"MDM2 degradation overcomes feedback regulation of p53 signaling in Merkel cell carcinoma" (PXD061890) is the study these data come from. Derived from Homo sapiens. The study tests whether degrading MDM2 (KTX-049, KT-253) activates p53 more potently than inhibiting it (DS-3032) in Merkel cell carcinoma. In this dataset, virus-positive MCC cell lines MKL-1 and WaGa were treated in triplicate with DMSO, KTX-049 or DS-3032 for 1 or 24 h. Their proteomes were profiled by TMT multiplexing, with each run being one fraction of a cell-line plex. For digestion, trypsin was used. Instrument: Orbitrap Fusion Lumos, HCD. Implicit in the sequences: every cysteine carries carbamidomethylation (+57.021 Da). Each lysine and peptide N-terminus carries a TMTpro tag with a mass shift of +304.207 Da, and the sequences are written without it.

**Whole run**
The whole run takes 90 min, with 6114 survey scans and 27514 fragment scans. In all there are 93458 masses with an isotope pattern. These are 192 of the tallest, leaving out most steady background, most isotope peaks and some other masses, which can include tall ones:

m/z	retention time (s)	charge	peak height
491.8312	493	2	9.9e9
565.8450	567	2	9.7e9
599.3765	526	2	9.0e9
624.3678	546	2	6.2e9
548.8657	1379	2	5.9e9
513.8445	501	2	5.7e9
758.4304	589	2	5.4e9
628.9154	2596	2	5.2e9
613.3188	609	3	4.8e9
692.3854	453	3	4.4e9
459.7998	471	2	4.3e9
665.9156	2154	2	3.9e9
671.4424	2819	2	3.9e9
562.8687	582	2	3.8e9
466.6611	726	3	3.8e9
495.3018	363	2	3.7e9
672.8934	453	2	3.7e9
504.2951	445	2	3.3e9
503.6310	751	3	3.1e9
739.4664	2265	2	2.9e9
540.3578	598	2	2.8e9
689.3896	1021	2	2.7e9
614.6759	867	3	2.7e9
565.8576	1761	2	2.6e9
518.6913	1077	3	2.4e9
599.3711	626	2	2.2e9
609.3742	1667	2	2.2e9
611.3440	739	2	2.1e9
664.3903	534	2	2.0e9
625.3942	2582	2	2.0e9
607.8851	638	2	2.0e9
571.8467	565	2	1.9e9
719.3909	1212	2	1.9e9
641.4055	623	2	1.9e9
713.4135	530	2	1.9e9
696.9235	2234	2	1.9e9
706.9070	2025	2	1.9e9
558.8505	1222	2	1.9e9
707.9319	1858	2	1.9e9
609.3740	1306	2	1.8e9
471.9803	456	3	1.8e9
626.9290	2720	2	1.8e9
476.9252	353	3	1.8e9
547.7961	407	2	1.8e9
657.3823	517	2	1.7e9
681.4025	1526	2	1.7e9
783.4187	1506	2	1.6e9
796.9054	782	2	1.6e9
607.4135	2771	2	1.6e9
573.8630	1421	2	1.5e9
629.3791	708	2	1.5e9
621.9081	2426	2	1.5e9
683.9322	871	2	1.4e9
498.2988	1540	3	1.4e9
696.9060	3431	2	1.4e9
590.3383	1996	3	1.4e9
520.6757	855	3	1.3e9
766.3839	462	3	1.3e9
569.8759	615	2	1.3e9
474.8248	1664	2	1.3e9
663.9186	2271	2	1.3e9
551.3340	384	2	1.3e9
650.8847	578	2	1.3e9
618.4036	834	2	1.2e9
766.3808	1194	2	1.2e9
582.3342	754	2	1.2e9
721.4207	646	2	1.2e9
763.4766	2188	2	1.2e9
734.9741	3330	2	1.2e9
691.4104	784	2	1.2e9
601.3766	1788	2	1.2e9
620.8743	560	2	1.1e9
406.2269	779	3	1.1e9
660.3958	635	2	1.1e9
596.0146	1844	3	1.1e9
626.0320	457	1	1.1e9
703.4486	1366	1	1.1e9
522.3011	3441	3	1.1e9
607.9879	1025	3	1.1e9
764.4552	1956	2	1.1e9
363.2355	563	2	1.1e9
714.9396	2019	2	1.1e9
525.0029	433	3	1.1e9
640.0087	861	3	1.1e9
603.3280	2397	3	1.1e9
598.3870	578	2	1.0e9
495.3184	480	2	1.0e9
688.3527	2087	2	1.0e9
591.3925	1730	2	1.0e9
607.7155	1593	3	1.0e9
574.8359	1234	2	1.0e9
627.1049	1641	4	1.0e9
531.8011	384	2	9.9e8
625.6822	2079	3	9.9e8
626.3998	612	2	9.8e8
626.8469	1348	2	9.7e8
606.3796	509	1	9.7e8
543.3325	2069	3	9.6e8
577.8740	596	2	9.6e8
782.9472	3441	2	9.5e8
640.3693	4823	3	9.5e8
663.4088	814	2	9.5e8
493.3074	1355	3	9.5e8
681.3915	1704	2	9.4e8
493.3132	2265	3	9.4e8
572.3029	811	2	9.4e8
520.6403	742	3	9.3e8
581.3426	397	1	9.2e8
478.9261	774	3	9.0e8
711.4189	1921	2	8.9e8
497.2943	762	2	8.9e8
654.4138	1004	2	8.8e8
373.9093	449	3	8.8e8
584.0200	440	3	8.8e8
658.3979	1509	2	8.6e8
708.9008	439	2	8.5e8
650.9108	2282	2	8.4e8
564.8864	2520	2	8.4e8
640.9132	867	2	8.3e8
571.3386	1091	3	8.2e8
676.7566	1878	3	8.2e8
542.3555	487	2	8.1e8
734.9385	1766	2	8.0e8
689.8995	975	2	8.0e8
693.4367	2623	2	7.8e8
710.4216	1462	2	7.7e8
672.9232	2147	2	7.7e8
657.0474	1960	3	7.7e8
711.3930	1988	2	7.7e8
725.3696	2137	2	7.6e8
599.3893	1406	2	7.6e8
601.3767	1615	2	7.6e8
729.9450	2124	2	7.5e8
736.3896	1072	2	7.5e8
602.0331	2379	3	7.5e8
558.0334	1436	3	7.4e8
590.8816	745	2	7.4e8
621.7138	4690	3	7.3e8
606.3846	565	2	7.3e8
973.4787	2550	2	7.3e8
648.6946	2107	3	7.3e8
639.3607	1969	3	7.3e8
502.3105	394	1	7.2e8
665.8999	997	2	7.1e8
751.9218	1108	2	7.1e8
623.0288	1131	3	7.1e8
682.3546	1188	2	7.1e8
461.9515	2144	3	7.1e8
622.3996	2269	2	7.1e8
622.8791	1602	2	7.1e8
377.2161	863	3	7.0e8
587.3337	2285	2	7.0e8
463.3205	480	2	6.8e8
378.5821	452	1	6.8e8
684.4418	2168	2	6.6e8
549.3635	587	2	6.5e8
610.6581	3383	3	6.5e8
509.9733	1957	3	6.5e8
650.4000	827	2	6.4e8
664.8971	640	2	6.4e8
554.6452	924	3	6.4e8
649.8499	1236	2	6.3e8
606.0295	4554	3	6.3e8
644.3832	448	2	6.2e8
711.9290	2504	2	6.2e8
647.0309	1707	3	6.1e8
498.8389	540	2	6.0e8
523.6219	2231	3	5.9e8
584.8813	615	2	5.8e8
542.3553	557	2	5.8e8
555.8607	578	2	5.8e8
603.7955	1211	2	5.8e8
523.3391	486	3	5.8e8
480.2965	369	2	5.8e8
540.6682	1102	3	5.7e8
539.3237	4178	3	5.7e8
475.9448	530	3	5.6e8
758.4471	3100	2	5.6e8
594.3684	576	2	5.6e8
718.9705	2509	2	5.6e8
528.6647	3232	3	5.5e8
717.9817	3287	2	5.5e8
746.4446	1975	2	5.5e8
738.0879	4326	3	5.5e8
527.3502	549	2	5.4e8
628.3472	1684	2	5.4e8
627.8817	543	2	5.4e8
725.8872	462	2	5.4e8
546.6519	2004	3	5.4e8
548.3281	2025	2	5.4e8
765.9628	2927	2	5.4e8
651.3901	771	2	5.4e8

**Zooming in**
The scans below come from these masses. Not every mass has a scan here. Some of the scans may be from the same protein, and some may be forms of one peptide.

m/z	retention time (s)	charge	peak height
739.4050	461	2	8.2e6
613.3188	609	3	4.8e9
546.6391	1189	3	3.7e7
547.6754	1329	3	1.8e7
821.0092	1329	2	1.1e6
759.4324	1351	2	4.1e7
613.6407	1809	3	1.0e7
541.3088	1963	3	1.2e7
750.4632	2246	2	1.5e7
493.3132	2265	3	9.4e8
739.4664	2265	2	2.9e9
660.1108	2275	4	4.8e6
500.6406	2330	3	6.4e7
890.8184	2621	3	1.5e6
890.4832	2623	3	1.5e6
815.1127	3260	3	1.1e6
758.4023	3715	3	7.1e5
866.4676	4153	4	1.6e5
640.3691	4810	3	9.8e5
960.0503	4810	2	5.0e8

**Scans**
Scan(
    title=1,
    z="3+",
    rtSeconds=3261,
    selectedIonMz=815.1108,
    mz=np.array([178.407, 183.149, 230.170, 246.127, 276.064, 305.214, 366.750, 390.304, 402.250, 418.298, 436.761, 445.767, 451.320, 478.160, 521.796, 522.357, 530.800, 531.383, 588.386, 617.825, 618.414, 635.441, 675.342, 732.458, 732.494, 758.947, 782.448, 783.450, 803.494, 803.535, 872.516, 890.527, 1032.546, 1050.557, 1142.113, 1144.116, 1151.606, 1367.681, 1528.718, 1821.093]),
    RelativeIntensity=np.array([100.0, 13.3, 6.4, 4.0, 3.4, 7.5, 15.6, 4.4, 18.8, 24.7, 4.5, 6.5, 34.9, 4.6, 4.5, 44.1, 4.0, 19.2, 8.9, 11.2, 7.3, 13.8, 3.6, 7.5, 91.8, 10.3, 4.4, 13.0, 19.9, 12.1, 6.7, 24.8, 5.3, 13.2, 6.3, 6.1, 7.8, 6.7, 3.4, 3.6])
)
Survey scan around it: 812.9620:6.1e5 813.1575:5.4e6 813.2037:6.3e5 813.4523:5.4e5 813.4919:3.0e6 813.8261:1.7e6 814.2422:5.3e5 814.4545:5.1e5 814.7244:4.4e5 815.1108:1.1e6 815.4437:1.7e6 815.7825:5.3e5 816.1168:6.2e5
Hits: {"IISNASCTTN(+0.98)CLAPLAK": "confident, 98%"}
Marked peaks: int(N(+0.98)C) at 276.064, intact tag at 305.214, y(4)^2+ at 366.750, a(1) at 390.304, b(1) at 418.298, y(1) at 451.320, int(CTTN(+0.98)) at 478.160, y(2) at 522.357, b(2) at 531.383, b(3) at 618.414, y(3) at 635.441, b(4) at 732.458, y(4) at 732.494, b(5) at 803.494, y(5) at 803.535, b(6)-H2O at 872.516, b(6) at 890.527, b(7)-H2O at 1032.546, b(7) at 1050.557, b(8) at 1151.606, b(10) at 1367.681

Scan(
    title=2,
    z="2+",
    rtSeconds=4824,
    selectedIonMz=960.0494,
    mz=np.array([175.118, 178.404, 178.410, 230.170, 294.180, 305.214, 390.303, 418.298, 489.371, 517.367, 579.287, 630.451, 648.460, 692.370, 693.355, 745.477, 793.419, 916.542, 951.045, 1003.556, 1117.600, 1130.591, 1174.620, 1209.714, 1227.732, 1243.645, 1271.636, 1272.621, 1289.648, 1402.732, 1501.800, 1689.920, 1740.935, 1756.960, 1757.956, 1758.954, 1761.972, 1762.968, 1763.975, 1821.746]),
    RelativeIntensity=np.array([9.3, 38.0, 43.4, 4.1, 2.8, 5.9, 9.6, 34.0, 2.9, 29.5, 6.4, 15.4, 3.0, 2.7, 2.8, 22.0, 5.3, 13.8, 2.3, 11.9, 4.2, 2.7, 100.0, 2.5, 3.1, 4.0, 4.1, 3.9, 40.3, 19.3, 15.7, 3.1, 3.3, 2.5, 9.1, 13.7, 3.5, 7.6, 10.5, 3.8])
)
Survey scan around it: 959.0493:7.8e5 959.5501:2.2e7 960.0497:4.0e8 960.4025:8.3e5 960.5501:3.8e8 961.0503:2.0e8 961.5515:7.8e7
Hits: {"LVIN(+0.98)GNPITIFQER": "confident, 99%"}
Marked peaks: y(1) at 175.118, intact tag at 305.214, a(1) at 390.303, b(1) at 418.298, a(2) at 489.371, b(2) at 517.367, y(4) at 579.287, b(3) at 630.451, y(5) at 692.370, y(12)-NH3^2+ at 693.355, b(4) at 745.477, y(6) at 793.419, b(6) at 916.542, precursor-H2O^2+ at 951.045, y(8) at 1003.556, y(9) at 1117.600, y(10) at 1174.620, b(9)-H2O at 1209.714, b(9) at 1227.732, y(11)-H2O at 1271.636, y(11)-NH3 at 1272.621, y(11) at 1289.648, y(12) at 1402.732, y(13) at 1501.800

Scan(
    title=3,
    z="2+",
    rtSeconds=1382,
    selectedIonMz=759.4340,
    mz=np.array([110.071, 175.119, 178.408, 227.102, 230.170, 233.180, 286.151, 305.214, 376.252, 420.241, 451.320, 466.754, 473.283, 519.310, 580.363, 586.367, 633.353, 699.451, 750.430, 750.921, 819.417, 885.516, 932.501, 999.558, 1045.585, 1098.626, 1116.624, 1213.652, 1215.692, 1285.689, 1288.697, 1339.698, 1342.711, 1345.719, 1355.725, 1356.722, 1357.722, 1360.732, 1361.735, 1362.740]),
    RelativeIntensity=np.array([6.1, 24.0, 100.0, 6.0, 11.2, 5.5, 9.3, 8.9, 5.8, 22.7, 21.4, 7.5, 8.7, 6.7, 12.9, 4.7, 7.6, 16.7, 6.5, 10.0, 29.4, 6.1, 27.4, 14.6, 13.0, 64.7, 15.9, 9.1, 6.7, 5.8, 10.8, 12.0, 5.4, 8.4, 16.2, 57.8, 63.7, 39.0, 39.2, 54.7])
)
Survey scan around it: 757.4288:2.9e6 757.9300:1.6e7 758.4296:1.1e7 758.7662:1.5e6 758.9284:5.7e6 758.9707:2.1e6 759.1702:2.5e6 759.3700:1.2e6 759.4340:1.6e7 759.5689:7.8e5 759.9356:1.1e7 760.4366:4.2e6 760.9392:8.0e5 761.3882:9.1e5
Hits: {"DVNGELIAVQR": "confident, 99%"}
Marked peaks: y(1) at 175.119, y(2)-NH3 at 286.151, intact tag at 305.214, b(1) at 420.241, y(4) at 473.283, b(2) at 519.310, y(5) at 586.367, b(3) at 633.353, y(6) at 699.451, precursor-H2O^2+ at 750.430, precursor-NH3^2+ at 750.921, b(5) at 819.417, y(8) at 885.516, b(6) at 932.501, y(9) at 999.558, b(7) at 1045.585, y(10) at 1098.626, b(8) at 1116.624, b(9) at 1215.692

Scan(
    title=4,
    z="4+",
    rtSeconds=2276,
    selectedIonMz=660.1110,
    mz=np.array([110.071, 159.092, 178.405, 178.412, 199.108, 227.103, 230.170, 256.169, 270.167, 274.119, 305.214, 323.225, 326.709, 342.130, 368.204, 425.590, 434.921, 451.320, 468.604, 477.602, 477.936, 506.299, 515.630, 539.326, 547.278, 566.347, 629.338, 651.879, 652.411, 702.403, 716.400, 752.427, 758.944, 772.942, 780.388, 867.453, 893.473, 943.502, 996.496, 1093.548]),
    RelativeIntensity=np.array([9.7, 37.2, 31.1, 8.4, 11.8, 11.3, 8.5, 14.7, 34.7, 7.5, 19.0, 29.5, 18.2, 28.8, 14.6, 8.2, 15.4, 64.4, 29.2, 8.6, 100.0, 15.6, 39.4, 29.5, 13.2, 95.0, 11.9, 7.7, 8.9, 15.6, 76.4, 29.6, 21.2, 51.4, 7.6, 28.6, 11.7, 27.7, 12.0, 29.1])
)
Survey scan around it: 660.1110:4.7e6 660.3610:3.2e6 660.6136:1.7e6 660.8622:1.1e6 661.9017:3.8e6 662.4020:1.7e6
Hits: no confident match

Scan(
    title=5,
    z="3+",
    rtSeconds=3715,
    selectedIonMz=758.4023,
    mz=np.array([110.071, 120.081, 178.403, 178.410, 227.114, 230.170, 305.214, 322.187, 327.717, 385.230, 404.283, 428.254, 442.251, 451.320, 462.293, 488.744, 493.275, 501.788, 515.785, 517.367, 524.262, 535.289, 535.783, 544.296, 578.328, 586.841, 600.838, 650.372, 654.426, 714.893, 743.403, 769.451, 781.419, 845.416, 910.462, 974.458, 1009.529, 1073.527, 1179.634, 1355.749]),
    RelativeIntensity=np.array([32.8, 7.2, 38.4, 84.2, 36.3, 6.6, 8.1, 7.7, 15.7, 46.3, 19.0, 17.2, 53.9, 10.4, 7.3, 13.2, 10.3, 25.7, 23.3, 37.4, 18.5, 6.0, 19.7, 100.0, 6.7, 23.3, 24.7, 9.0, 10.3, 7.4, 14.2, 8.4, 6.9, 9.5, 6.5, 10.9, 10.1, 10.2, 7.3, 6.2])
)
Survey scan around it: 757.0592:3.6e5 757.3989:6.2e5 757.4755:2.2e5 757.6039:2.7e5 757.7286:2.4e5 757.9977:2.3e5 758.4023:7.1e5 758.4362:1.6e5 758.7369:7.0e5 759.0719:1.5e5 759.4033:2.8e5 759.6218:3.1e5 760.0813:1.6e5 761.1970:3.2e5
Hits: {"VIHDNFGIVEGLM(+15.99)TTVHA": "confident, 99%"}
Marked peaks: immonium H at 110.071, immonium F at 120.081, y(2) at 227.114, intact tag at 305.214, b(3)^2+ at 327.717, b(4)^2+ at 385.230, b(1) at 404.283, b(5)^2+ at 442.251, b(6)^2+ at 515.785, b(2) at 517.367, b(7)-H2O^2+ at 535.289, b(7)-NH3^2+ at 535.783, b(7)^2+ at 544.296, b(8)^2+ at 600.838, b(9)^2+ at 650.372, b(3) at 654.426, b(10)^2+ at 714.893, b(11)^2+ at 743.403, b(4) at 769.451, y(8)-CH4SO at 781.419, y(8) at 845.416, y(9)-CH4SO at 910.462, y(9) at 974.458, y(10)-CH4SO at 1009.529, y(10) at 1073.527, y(12)-CH4SO at 1179.634

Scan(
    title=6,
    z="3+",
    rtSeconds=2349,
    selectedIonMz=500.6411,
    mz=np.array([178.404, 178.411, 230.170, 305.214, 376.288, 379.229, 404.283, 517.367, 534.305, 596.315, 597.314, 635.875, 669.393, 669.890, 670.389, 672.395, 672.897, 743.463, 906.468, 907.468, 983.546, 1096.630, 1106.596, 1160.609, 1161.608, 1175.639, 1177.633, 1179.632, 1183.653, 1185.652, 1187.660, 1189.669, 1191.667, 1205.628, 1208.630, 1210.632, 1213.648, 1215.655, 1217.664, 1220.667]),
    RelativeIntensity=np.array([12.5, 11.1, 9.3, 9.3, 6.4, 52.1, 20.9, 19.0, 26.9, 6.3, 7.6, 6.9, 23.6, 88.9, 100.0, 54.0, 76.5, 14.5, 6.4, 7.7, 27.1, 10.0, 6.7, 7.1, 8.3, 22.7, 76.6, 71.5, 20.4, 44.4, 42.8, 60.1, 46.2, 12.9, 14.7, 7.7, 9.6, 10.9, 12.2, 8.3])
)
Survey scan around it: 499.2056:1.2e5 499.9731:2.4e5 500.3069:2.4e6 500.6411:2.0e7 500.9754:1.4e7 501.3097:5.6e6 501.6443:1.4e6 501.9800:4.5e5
Hits: unidentified

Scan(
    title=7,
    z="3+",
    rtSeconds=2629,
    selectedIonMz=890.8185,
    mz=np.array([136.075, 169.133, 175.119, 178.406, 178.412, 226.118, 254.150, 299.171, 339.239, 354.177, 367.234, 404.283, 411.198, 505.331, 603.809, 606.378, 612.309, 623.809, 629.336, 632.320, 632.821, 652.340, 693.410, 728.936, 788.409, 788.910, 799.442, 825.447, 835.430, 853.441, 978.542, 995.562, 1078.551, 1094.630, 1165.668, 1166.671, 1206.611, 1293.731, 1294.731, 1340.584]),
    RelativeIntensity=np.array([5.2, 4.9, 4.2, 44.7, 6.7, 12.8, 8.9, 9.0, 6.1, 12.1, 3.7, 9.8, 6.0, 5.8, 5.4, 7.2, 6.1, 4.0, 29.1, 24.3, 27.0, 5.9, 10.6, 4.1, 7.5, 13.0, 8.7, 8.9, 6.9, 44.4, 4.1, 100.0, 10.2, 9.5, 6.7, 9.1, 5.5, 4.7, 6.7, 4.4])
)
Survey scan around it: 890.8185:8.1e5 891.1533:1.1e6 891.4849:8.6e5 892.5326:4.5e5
Hits: {"VTTSCPQQGLQAVPVGIPAASQR picked at isotope +1": "confident, 99%"}
Marked peaks: y(1) at 175.119, int(PQ) at 226.118, int(PVG) at 254.150, int(QGL) at 299.171, int(PQQ) at 354.177, int(AVPV) at 367.234, b(1) at 404.283, int(PQQG) at 411.198, b(2) at 505.331, b(3) at 606.378, y(6)-NH3 at 612.309, y(6) at 629.336, int(PQQGLQ) at 652.340, b(4) at 693.410, y(8) at 799.442, a(5) at 825.447, b(5)-H2O at 835.430, b(5) at 853.441, y(10)-NH3 at 978.542, y(10) at 995.562, b(7) at 1078.551, y(11) at 1094.630, y(12) at 1165.668, y(12) isotope at 1166.671, b(8) at 1206.611, y(13) at 1293.731, y(13) isotope at 1294.731

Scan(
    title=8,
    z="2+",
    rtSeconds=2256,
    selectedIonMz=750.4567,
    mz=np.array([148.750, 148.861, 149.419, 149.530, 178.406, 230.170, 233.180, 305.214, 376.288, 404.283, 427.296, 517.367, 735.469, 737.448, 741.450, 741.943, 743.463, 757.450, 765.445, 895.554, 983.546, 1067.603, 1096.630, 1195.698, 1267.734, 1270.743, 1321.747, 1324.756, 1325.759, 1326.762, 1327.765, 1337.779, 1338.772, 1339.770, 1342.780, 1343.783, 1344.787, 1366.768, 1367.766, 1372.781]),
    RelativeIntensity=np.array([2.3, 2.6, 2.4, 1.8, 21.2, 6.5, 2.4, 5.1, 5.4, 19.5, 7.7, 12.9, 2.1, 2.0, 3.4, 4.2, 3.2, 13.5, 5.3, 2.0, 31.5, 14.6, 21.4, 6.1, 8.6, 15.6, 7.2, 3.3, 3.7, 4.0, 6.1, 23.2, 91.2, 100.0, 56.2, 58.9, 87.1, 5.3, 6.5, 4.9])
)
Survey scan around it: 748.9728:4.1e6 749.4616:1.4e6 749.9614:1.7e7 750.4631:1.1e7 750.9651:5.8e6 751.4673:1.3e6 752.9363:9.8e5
Hits: {"VIPELNGK with a sodium ion in place of a proton (+21.982 Da) (unlocalised)": "possible, 40%"}
Marked peaks: intact tag at 305.214, a(1) at 376.288, b(1) at 404.283, b(2) at 517.367, y(4) at 735.469, a(4) at 737.448, precursor-H2O^2+ at 741.450, precursor-NH3^2+ at 741.943, b(4) at 765.445, y(6) at 983.546, y(7) at 1096.630

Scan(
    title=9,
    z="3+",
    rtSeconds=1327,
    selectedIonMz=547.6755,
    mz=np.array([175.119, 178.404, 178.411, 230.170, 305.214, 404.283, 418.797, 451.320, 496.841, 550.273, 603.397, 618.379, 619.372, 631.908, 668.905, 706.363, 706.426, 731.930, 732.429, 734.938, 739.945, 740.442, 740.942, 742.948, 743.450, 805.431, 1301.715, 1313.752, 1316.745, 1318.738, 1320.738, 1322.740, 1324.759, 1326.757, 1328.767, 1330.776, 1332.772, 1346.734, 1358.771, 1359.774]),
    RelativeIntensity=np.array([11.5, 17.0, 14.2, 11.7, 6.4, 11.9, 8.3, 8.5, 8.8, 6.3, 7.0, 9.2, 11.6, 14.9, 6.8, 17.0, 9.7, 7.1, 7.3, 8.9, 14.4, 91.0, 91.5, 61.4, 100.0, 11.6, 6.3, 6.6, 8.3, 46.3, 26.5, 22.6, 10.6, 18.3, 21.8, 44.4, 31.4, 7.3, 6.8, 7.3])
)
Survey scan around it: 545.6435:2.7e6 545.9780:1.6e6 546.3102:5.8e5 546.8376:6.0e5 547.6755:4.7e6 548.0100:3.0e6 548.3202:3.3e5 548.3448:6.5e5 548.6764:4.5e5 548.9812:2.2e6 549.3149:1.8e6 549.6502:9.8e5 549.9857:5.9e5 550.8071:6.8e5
Hits: {"VKVGVNGFGR": "probable, 90%"}
Marked peaks: y(1) at 175.119, intact tag at 305.214, b(1) at 404.283, b(2)^2+ at 418.797, b(4)^2+ at 496.841, y(5) at 550.273, b(6)^2+ at 603.397, y(9)^2+ at 619.372, b(7)^2+ at 631.908, y(7) at 706.363, y(8) at 805.431

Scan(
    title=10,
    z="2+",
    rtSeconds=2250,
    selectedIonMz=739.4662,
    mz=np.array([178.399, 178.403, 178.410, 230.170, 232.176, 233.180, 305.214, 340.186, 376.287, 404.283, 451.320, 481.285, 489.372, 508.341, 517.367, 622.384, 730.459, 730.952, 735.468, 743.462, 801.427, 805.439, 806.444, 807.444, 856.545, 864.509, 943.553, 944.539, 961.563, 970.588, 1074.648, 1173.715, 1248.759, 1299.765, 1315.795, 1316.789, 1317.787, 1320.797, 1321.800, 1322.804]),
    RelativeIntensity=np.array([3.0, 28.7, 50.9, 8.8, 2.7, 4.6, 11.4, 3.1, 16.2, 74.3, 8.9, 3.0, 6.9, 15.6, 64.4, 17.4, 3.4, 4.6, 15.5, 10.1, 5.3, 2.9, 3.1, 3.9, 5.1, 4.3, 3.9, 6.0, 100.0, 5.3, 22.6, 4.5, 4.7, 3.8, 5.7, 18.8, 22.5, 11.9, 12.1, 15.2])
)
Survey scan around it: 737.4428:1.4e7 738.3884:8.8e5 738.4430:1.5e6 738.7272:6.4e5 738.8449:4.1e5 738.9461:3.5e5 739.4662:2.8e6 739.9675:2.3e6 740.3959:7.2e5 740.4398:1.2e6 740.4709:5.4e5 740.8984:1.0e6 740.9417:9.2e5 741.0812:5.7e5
Hits: {"VIPELNGK": "confident, 99%"}
Marked peaks: intact tag at 305.214, int(IPE) at 340.186, a(1) at 376.287, b(1) at 404.283, y(1) at 451.320, y(6)^2+ at 481.285, a(2) at 489.372, y(2) at 508.341, b(2) at 517.367, y(3) at 622.384, precursor-H2O^2+ at 730.459, precursor-NH3^2+ at 730.952, y(4) at 735.468, b(4) at 743.462, b(5) at 856.545, y(5) at 864.509, y(6)-H2O at 943.553, y(6)-NH3 at 944.539, y(6) at 961.563, b(6) at 970.588, y(7) at 1074.648

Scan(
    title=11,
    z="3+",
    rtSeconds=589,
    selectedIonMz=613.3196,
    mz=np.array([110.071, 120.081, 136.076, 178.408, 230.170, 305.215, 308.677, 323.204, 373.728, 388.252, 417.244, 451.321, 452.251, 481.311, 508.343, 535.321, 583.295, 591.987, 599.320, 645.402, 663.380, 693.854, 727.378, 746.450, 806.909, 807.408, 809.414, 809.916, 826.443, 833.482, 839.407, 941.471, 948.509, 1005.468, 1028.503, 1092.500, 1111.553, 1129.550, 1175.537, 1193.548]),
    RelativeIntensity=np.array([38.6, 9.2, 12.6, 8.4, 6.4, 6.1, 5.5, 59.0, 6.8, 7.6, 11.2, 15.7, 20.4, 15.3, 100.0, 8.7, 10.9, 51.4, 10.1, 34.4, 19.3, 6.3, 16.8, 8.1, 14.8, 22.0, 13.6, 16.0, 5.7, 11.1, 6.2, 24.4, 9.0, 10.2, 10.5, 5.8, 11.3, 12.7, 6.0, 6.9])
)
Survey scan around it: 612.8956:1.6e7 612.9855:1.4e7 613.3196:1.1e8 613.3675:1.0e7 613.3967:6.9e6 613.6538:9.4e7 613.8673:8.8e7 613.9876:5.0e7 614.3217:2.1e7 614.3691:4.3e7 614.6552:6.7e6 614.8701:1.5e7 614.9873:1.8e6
Hits: {"M(+15.99)FQYDSTHGK": "confident, 99%"}
Marked peaks: immonium H at 110.071, immonium F at 120.081, immonium Y at 136.076, intact tag at 305.215, y(3)^2+ at 323.204, y(4)^2+ at 373.728, y(5)^2+ at 417.244, y(1) at 451.321, b(1) at 452.251, y(2) at 508.343, b(2)-CH4SO at 535.321, precursor-CH4SO^3+ at 591.987, b(2) at 599.320, y(3) at 645.402, b(3)-CH4SO at 663.380, y(9)^2+ at 693.854, b(3) at 727.378, y(4) at 746.450, b(4)-CH4SO at 826.443, y(5) at 833.482, b(5)-CH4SO at 941.471, y(6) at 948.509, b(5) at 1005.468, b(6)-CH4SO at 1028.503, b(6) at 1092.500, b(7)-CH4SO at 1129.550, b(7)-H2O at 1175.537, b(7) at 1193.548

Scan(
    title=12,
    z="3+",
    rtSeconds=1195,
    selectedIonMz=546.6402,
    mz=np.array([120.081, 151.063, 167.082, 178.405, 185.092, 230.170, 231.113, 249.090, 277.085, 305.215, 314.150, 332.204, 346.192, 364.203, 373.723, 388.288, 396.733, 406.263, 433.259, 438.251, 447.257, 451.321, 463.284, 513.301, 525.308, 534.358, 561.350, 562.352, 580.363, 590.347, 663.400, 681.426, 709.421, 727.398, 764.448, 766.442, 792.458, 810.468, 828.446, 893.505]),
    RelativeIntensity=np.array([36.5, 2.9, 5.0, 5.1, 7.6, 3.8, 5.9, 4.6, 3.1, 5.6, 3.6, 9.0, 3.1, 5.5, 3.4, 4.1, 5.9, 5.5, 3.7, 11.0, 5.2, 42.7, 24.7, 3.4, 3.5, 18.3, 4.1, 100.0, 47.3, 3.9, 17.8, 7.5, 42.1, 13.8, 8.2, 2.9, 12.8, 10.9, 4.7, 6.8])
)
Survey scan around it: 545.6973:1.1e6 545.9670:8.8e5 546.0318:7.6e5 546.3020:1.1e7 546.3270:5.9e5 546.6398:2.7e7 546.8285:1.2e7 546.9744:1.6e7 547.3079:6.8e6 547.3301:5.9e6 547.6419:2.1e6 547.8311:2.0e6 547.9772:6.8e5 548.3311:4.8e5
Hits: {"TGVFTTM(+15.99)EK": "confident, 99%"}
Marked peaks: immonium F at 120.081, int(TM(+15.99)) at 249.090, int(M(+15.99)E) at 277.085, intact tag at 305.215, y(3)-CH4SO^2+ at 332.204, y(3)^2+ at 364.203, b(1) at 406.263, y(1) at 451.321, b(2) at 463.284, precursor-CH4SO^3+ at 525.308, a(3) at 534.358, b(3) at 562.352, y(2) at 580.363, y(3)-CH4SO at 663.400, a(4) at 681.426, b(4) at 709.421, y(3) at 727.398, y(4)-CH4SO at 764.448, b(5)-H2O at 792.458, b(5) at 810.468, y(4) at 828.446, b(6)-H2O at 893.505

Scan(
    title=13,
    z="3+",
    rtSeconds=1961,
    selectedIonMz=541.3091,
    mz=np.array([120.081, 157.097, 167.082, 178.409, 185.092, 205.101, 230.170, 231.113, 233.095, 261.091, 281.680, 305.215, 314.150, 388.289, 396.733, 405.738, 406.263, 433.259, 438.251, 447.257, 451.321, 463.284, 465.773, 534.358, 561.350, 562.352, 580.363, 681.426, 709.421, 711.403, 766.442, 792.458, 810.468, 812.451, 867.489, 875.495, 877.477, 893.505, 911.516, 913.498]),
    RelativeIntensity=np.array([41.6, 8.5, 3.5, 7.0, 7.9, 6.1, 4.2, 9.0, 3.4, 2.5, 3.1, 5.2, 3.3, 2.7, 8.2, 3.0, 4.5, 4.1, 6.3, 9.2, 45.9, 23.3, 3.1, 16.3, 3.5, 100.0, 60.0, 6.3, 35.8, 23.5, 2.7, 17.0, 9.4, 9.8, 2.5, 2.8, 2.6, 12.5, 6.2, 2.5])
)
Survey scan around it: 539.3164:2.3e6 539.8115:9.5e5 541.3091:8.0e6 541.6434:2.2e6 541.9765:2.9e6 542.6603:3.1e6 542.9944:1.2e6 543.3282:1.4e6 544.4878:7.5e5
Against scan 12, this peptide measures about 15.99 Da lighter. Shared peaks include that scan's b(1), b(2), b(3), b(4), b(5), y(1) and y(2). Moved by the same mass: scan 12's y(3) to 711.403, y(4) to 812.451.
Hits: {"TGVFTTMEK": "confident, 99%"}
Marked peaks: immonium F at 120.081, int(GV) at 157.097, int(TM-CO) at 205.101, int(TM) at 233.095, int(ME) at 261.091, y(2)-H2O^2+ at 281.680, intact tag at 305.215, b(1) at 406.263, y(1) at 451.321, b(2) at 463.284, a(3) at 534.358, b(3) at 562.352, y(2) at 580.363, a(4) at 681.426, b(4) at 709.421, y(3) at 711.403, b(5)-H2O at 792.458, b(5) at 810.468, y(4) at 812.451, b(6)-H2O at 893.505, b(6) at 911.516, y(5) at 913.498

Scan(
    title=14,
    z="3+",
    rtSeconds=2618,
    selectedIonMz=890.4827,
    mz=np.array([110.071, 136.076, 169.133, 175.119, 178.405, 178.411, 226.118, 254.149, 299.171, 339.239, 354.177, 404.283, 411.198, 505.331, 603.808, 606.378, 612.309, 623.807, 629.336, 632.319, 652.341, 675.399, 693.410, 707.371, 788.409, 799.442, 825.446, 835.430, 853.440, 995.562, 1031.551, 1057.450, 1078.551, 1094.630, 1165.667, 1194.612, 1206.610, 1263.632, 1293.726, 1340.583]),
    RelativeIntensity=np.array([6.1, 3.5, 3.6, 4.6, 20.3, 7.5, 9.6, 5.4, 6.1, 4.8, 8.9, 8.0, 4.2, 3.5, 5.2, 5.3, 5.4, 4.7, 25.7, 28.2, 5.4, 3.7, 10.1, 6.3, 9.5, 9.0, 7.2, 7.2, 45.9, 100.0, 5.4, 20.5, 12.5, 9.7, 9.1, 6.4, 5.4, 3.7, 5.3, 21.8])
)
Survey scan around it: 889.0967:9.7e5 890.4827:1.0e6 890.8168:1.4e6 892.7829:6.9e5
Hits: {"VTTSCPQQGLQAVPVGIPAASQR": "confident, 99%"}
Marked peaks: y(1) at 175.119, int(PQ) at 226.118, int(PVG) at 254.149, int(QGL) at 299.171, int(PQQ) at 354.177, b(1) at 404.283, int(PQQG) at 411.198, b(2) at 505.331, b(3) at 606.378, y(6)-NH3 at 612.309, y(6) at 629.336, int(PQQGLQ) at 652.341, b(4)-H2O at 675.399, b(4) at 693.410, y(8) at 799.442, a(5) at 825.446, b(5)-H2O at 835.430, b(5) at 853.440, y(10) at 995.562, b(7) at 1078.551, y(11) at 1094.630, y(12) at 1165.667, b(8) at 1206.610, b(9) at 1263.632, y(13) at 1293.726

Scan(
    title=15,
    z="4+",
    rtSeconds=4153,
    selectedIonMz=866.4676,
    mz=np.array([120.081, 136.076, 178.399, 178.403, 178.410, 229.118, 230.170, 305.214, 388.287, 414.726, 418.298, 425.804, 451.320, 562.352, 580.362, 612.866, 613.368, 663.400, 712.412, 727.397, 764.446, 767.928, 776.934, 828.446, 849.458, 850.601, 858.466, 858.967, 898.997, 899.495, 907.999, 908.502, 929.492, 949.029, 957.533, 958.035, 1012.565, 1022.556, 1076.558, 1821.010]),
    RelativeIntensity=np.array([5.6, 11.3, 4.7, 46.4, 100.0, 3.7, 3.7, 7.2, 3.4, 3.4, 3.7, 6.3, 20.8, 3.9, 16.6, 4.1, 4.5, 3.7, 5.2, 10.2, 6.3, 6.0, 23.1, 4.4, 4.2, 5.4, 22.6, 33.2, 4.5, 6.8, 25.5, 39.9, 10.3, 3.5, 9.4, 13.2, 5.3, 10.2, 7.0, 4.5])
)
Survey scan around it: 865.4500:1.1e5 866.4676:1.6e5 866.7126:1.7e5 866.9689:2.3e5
Hits: {"IKW(+15.99)GDAGAEYVVESTGVFTTM(+15.99)EK": "possible, 40%"}
Marked peaks: immonium F at 120.081, immonium Y at 136.076, int(VE) at 229.118, intact tag at 305.214, y(4)^2+ at 414.726, b(1) at 418.298, b(2)^2+ at 425.804, y(1) at 451.320, y(2)-H2O at 562.352, y(2) at 580.362, b(5)^2+ at 612.866, b(5)^2+ isotope at 613.368, y(3)-CH4SO at 663.400, b(8)^2+ at 712.412, y(3) at 727.397, y(4)-CH4SO at 764.446, b(9)-H2O^2+ at 767.928, b(9)^2+ at 776.934, y(4) at 828.446, b(10)-H2O^2+ at 849.458, b(2) at 850.601, b(10)^2+ at 858.466, b(10)^2+ isotope at 858.967, b(11)-H2O^2+ at 898.997, b(11)-H2O^2+ isotope at 899.495, b(11)^2+ at 907.999, b(11)^2+ isotope at 908.502, y(5) at 929.492, b(12)-NH3^2+ at 949.029, b(12)^2+ at 957.533, b(12)^2+ isotope at 958.035, y(6)-CH4SO at 1012.565, y(6) at 1076.558

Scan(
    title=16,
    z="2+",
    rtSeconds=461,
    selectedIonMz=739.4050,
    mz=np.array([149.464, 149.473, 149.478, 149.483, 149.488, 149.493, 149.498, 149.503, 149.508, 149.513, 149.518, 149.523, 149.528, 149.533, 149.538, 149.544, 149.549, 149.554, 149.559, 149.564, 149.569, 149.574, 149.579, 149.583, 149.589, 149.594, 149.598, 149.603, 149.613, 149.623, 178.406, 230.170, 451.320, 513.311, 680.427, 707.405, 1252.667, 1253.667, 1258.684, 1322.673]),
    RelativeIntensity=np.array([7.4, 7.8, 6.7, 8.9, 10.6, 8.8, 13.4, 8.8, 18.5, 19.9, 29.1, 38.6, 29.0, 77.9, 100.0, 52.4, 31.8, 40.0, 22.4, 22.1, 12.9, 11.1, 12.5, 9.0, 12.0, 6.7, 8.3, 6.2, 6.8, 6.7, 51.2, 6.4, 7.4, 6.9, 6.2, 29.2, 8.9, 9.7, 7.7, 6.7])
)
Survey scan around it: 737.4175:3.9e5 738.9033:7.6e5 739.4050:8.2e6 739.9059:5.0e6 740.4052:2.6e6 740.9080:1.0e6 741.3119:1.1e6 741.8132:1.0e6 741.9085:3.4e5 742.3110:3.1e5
Hits: {"SM(+15.99)VCTQK": "probable, 90%"}
Marked peaks: y(1) at 451.320, y(3) at 680.427, precursor-CH4SO^2+ at 707.405

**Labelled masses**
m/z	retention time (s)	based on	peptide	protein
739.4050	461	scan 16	SM(+15.99)VCTQK	RAD50
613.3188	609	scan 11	M(+15.99)FQYDSTHGK	GAPDH
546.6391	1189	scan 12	TGVFTTM(+15.99)EK	GAPDH
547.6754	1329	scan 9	VKVGVNGFGR	GAPDH
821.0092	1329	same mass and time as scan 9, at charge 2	VKVGVNGFGR	GAPDH
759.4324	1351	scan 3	DVNGELIAVQR	RAD50
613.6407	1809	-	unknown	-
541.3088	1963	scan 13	TGVFTTMEK	GAPDH
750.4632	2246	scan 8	VIPELNGK with a sodium ion in place of a proton (+21.982 Da) (unlocalised) (only a guess)	GAPDH, if the peptide is right
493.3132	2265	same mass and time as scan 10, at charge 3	VIPELNGK	GAPDH
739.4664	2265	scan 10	VIPELNGK	GAPDH
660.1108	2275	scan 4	unknown	-
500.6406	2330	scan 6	unknown	-
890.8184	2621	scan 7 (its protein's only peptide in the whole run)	VTTSCPQQGLQAVPVGIPAASQR picked at isotope +1	RTN4R (rests on one peptide)
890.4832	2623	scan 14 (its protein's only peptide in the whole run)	VTTSCPQQGLQAVPVGIPAASQR	RTN4R (rests on one peptide)
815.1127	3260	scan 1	IISNASCTTN(+0.98)CLAPLAK	GAPDH
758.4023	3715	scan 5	VIHDNFGIVEGLM(+15.99)TTVHA	GAPDH
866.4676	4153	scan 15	IKW(+15.99)GDAGAEYVVESTGVFTTM(+15.99)EK (only a guess)	GAPDH, if the peptide is right
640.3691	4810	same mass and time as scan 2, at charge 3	LVIN(+0.98)GNPITIFQER	GAPDH
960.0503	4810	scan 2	LVIN(+0.98)GNPITIFQER	GAPDH

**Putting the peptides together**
- Scans 1, 2, 5, 9, 10, 11, 12 and 13: 7 peptides of Glyceraldehyde-3-phosphate dehydrogenase (GAPDH, P04406). These scans cover residues 4-13, 46-55, 67-80, 99-107, 146-180 and 220-227 of its 335 residues. Scans 8 and 15 may belong here too.
- Scans 3 and 16: 2 peptides of DNA repair protein RAD50 (RAD50, Q92878). These scans cover residues 88-105 of its 1312 residues.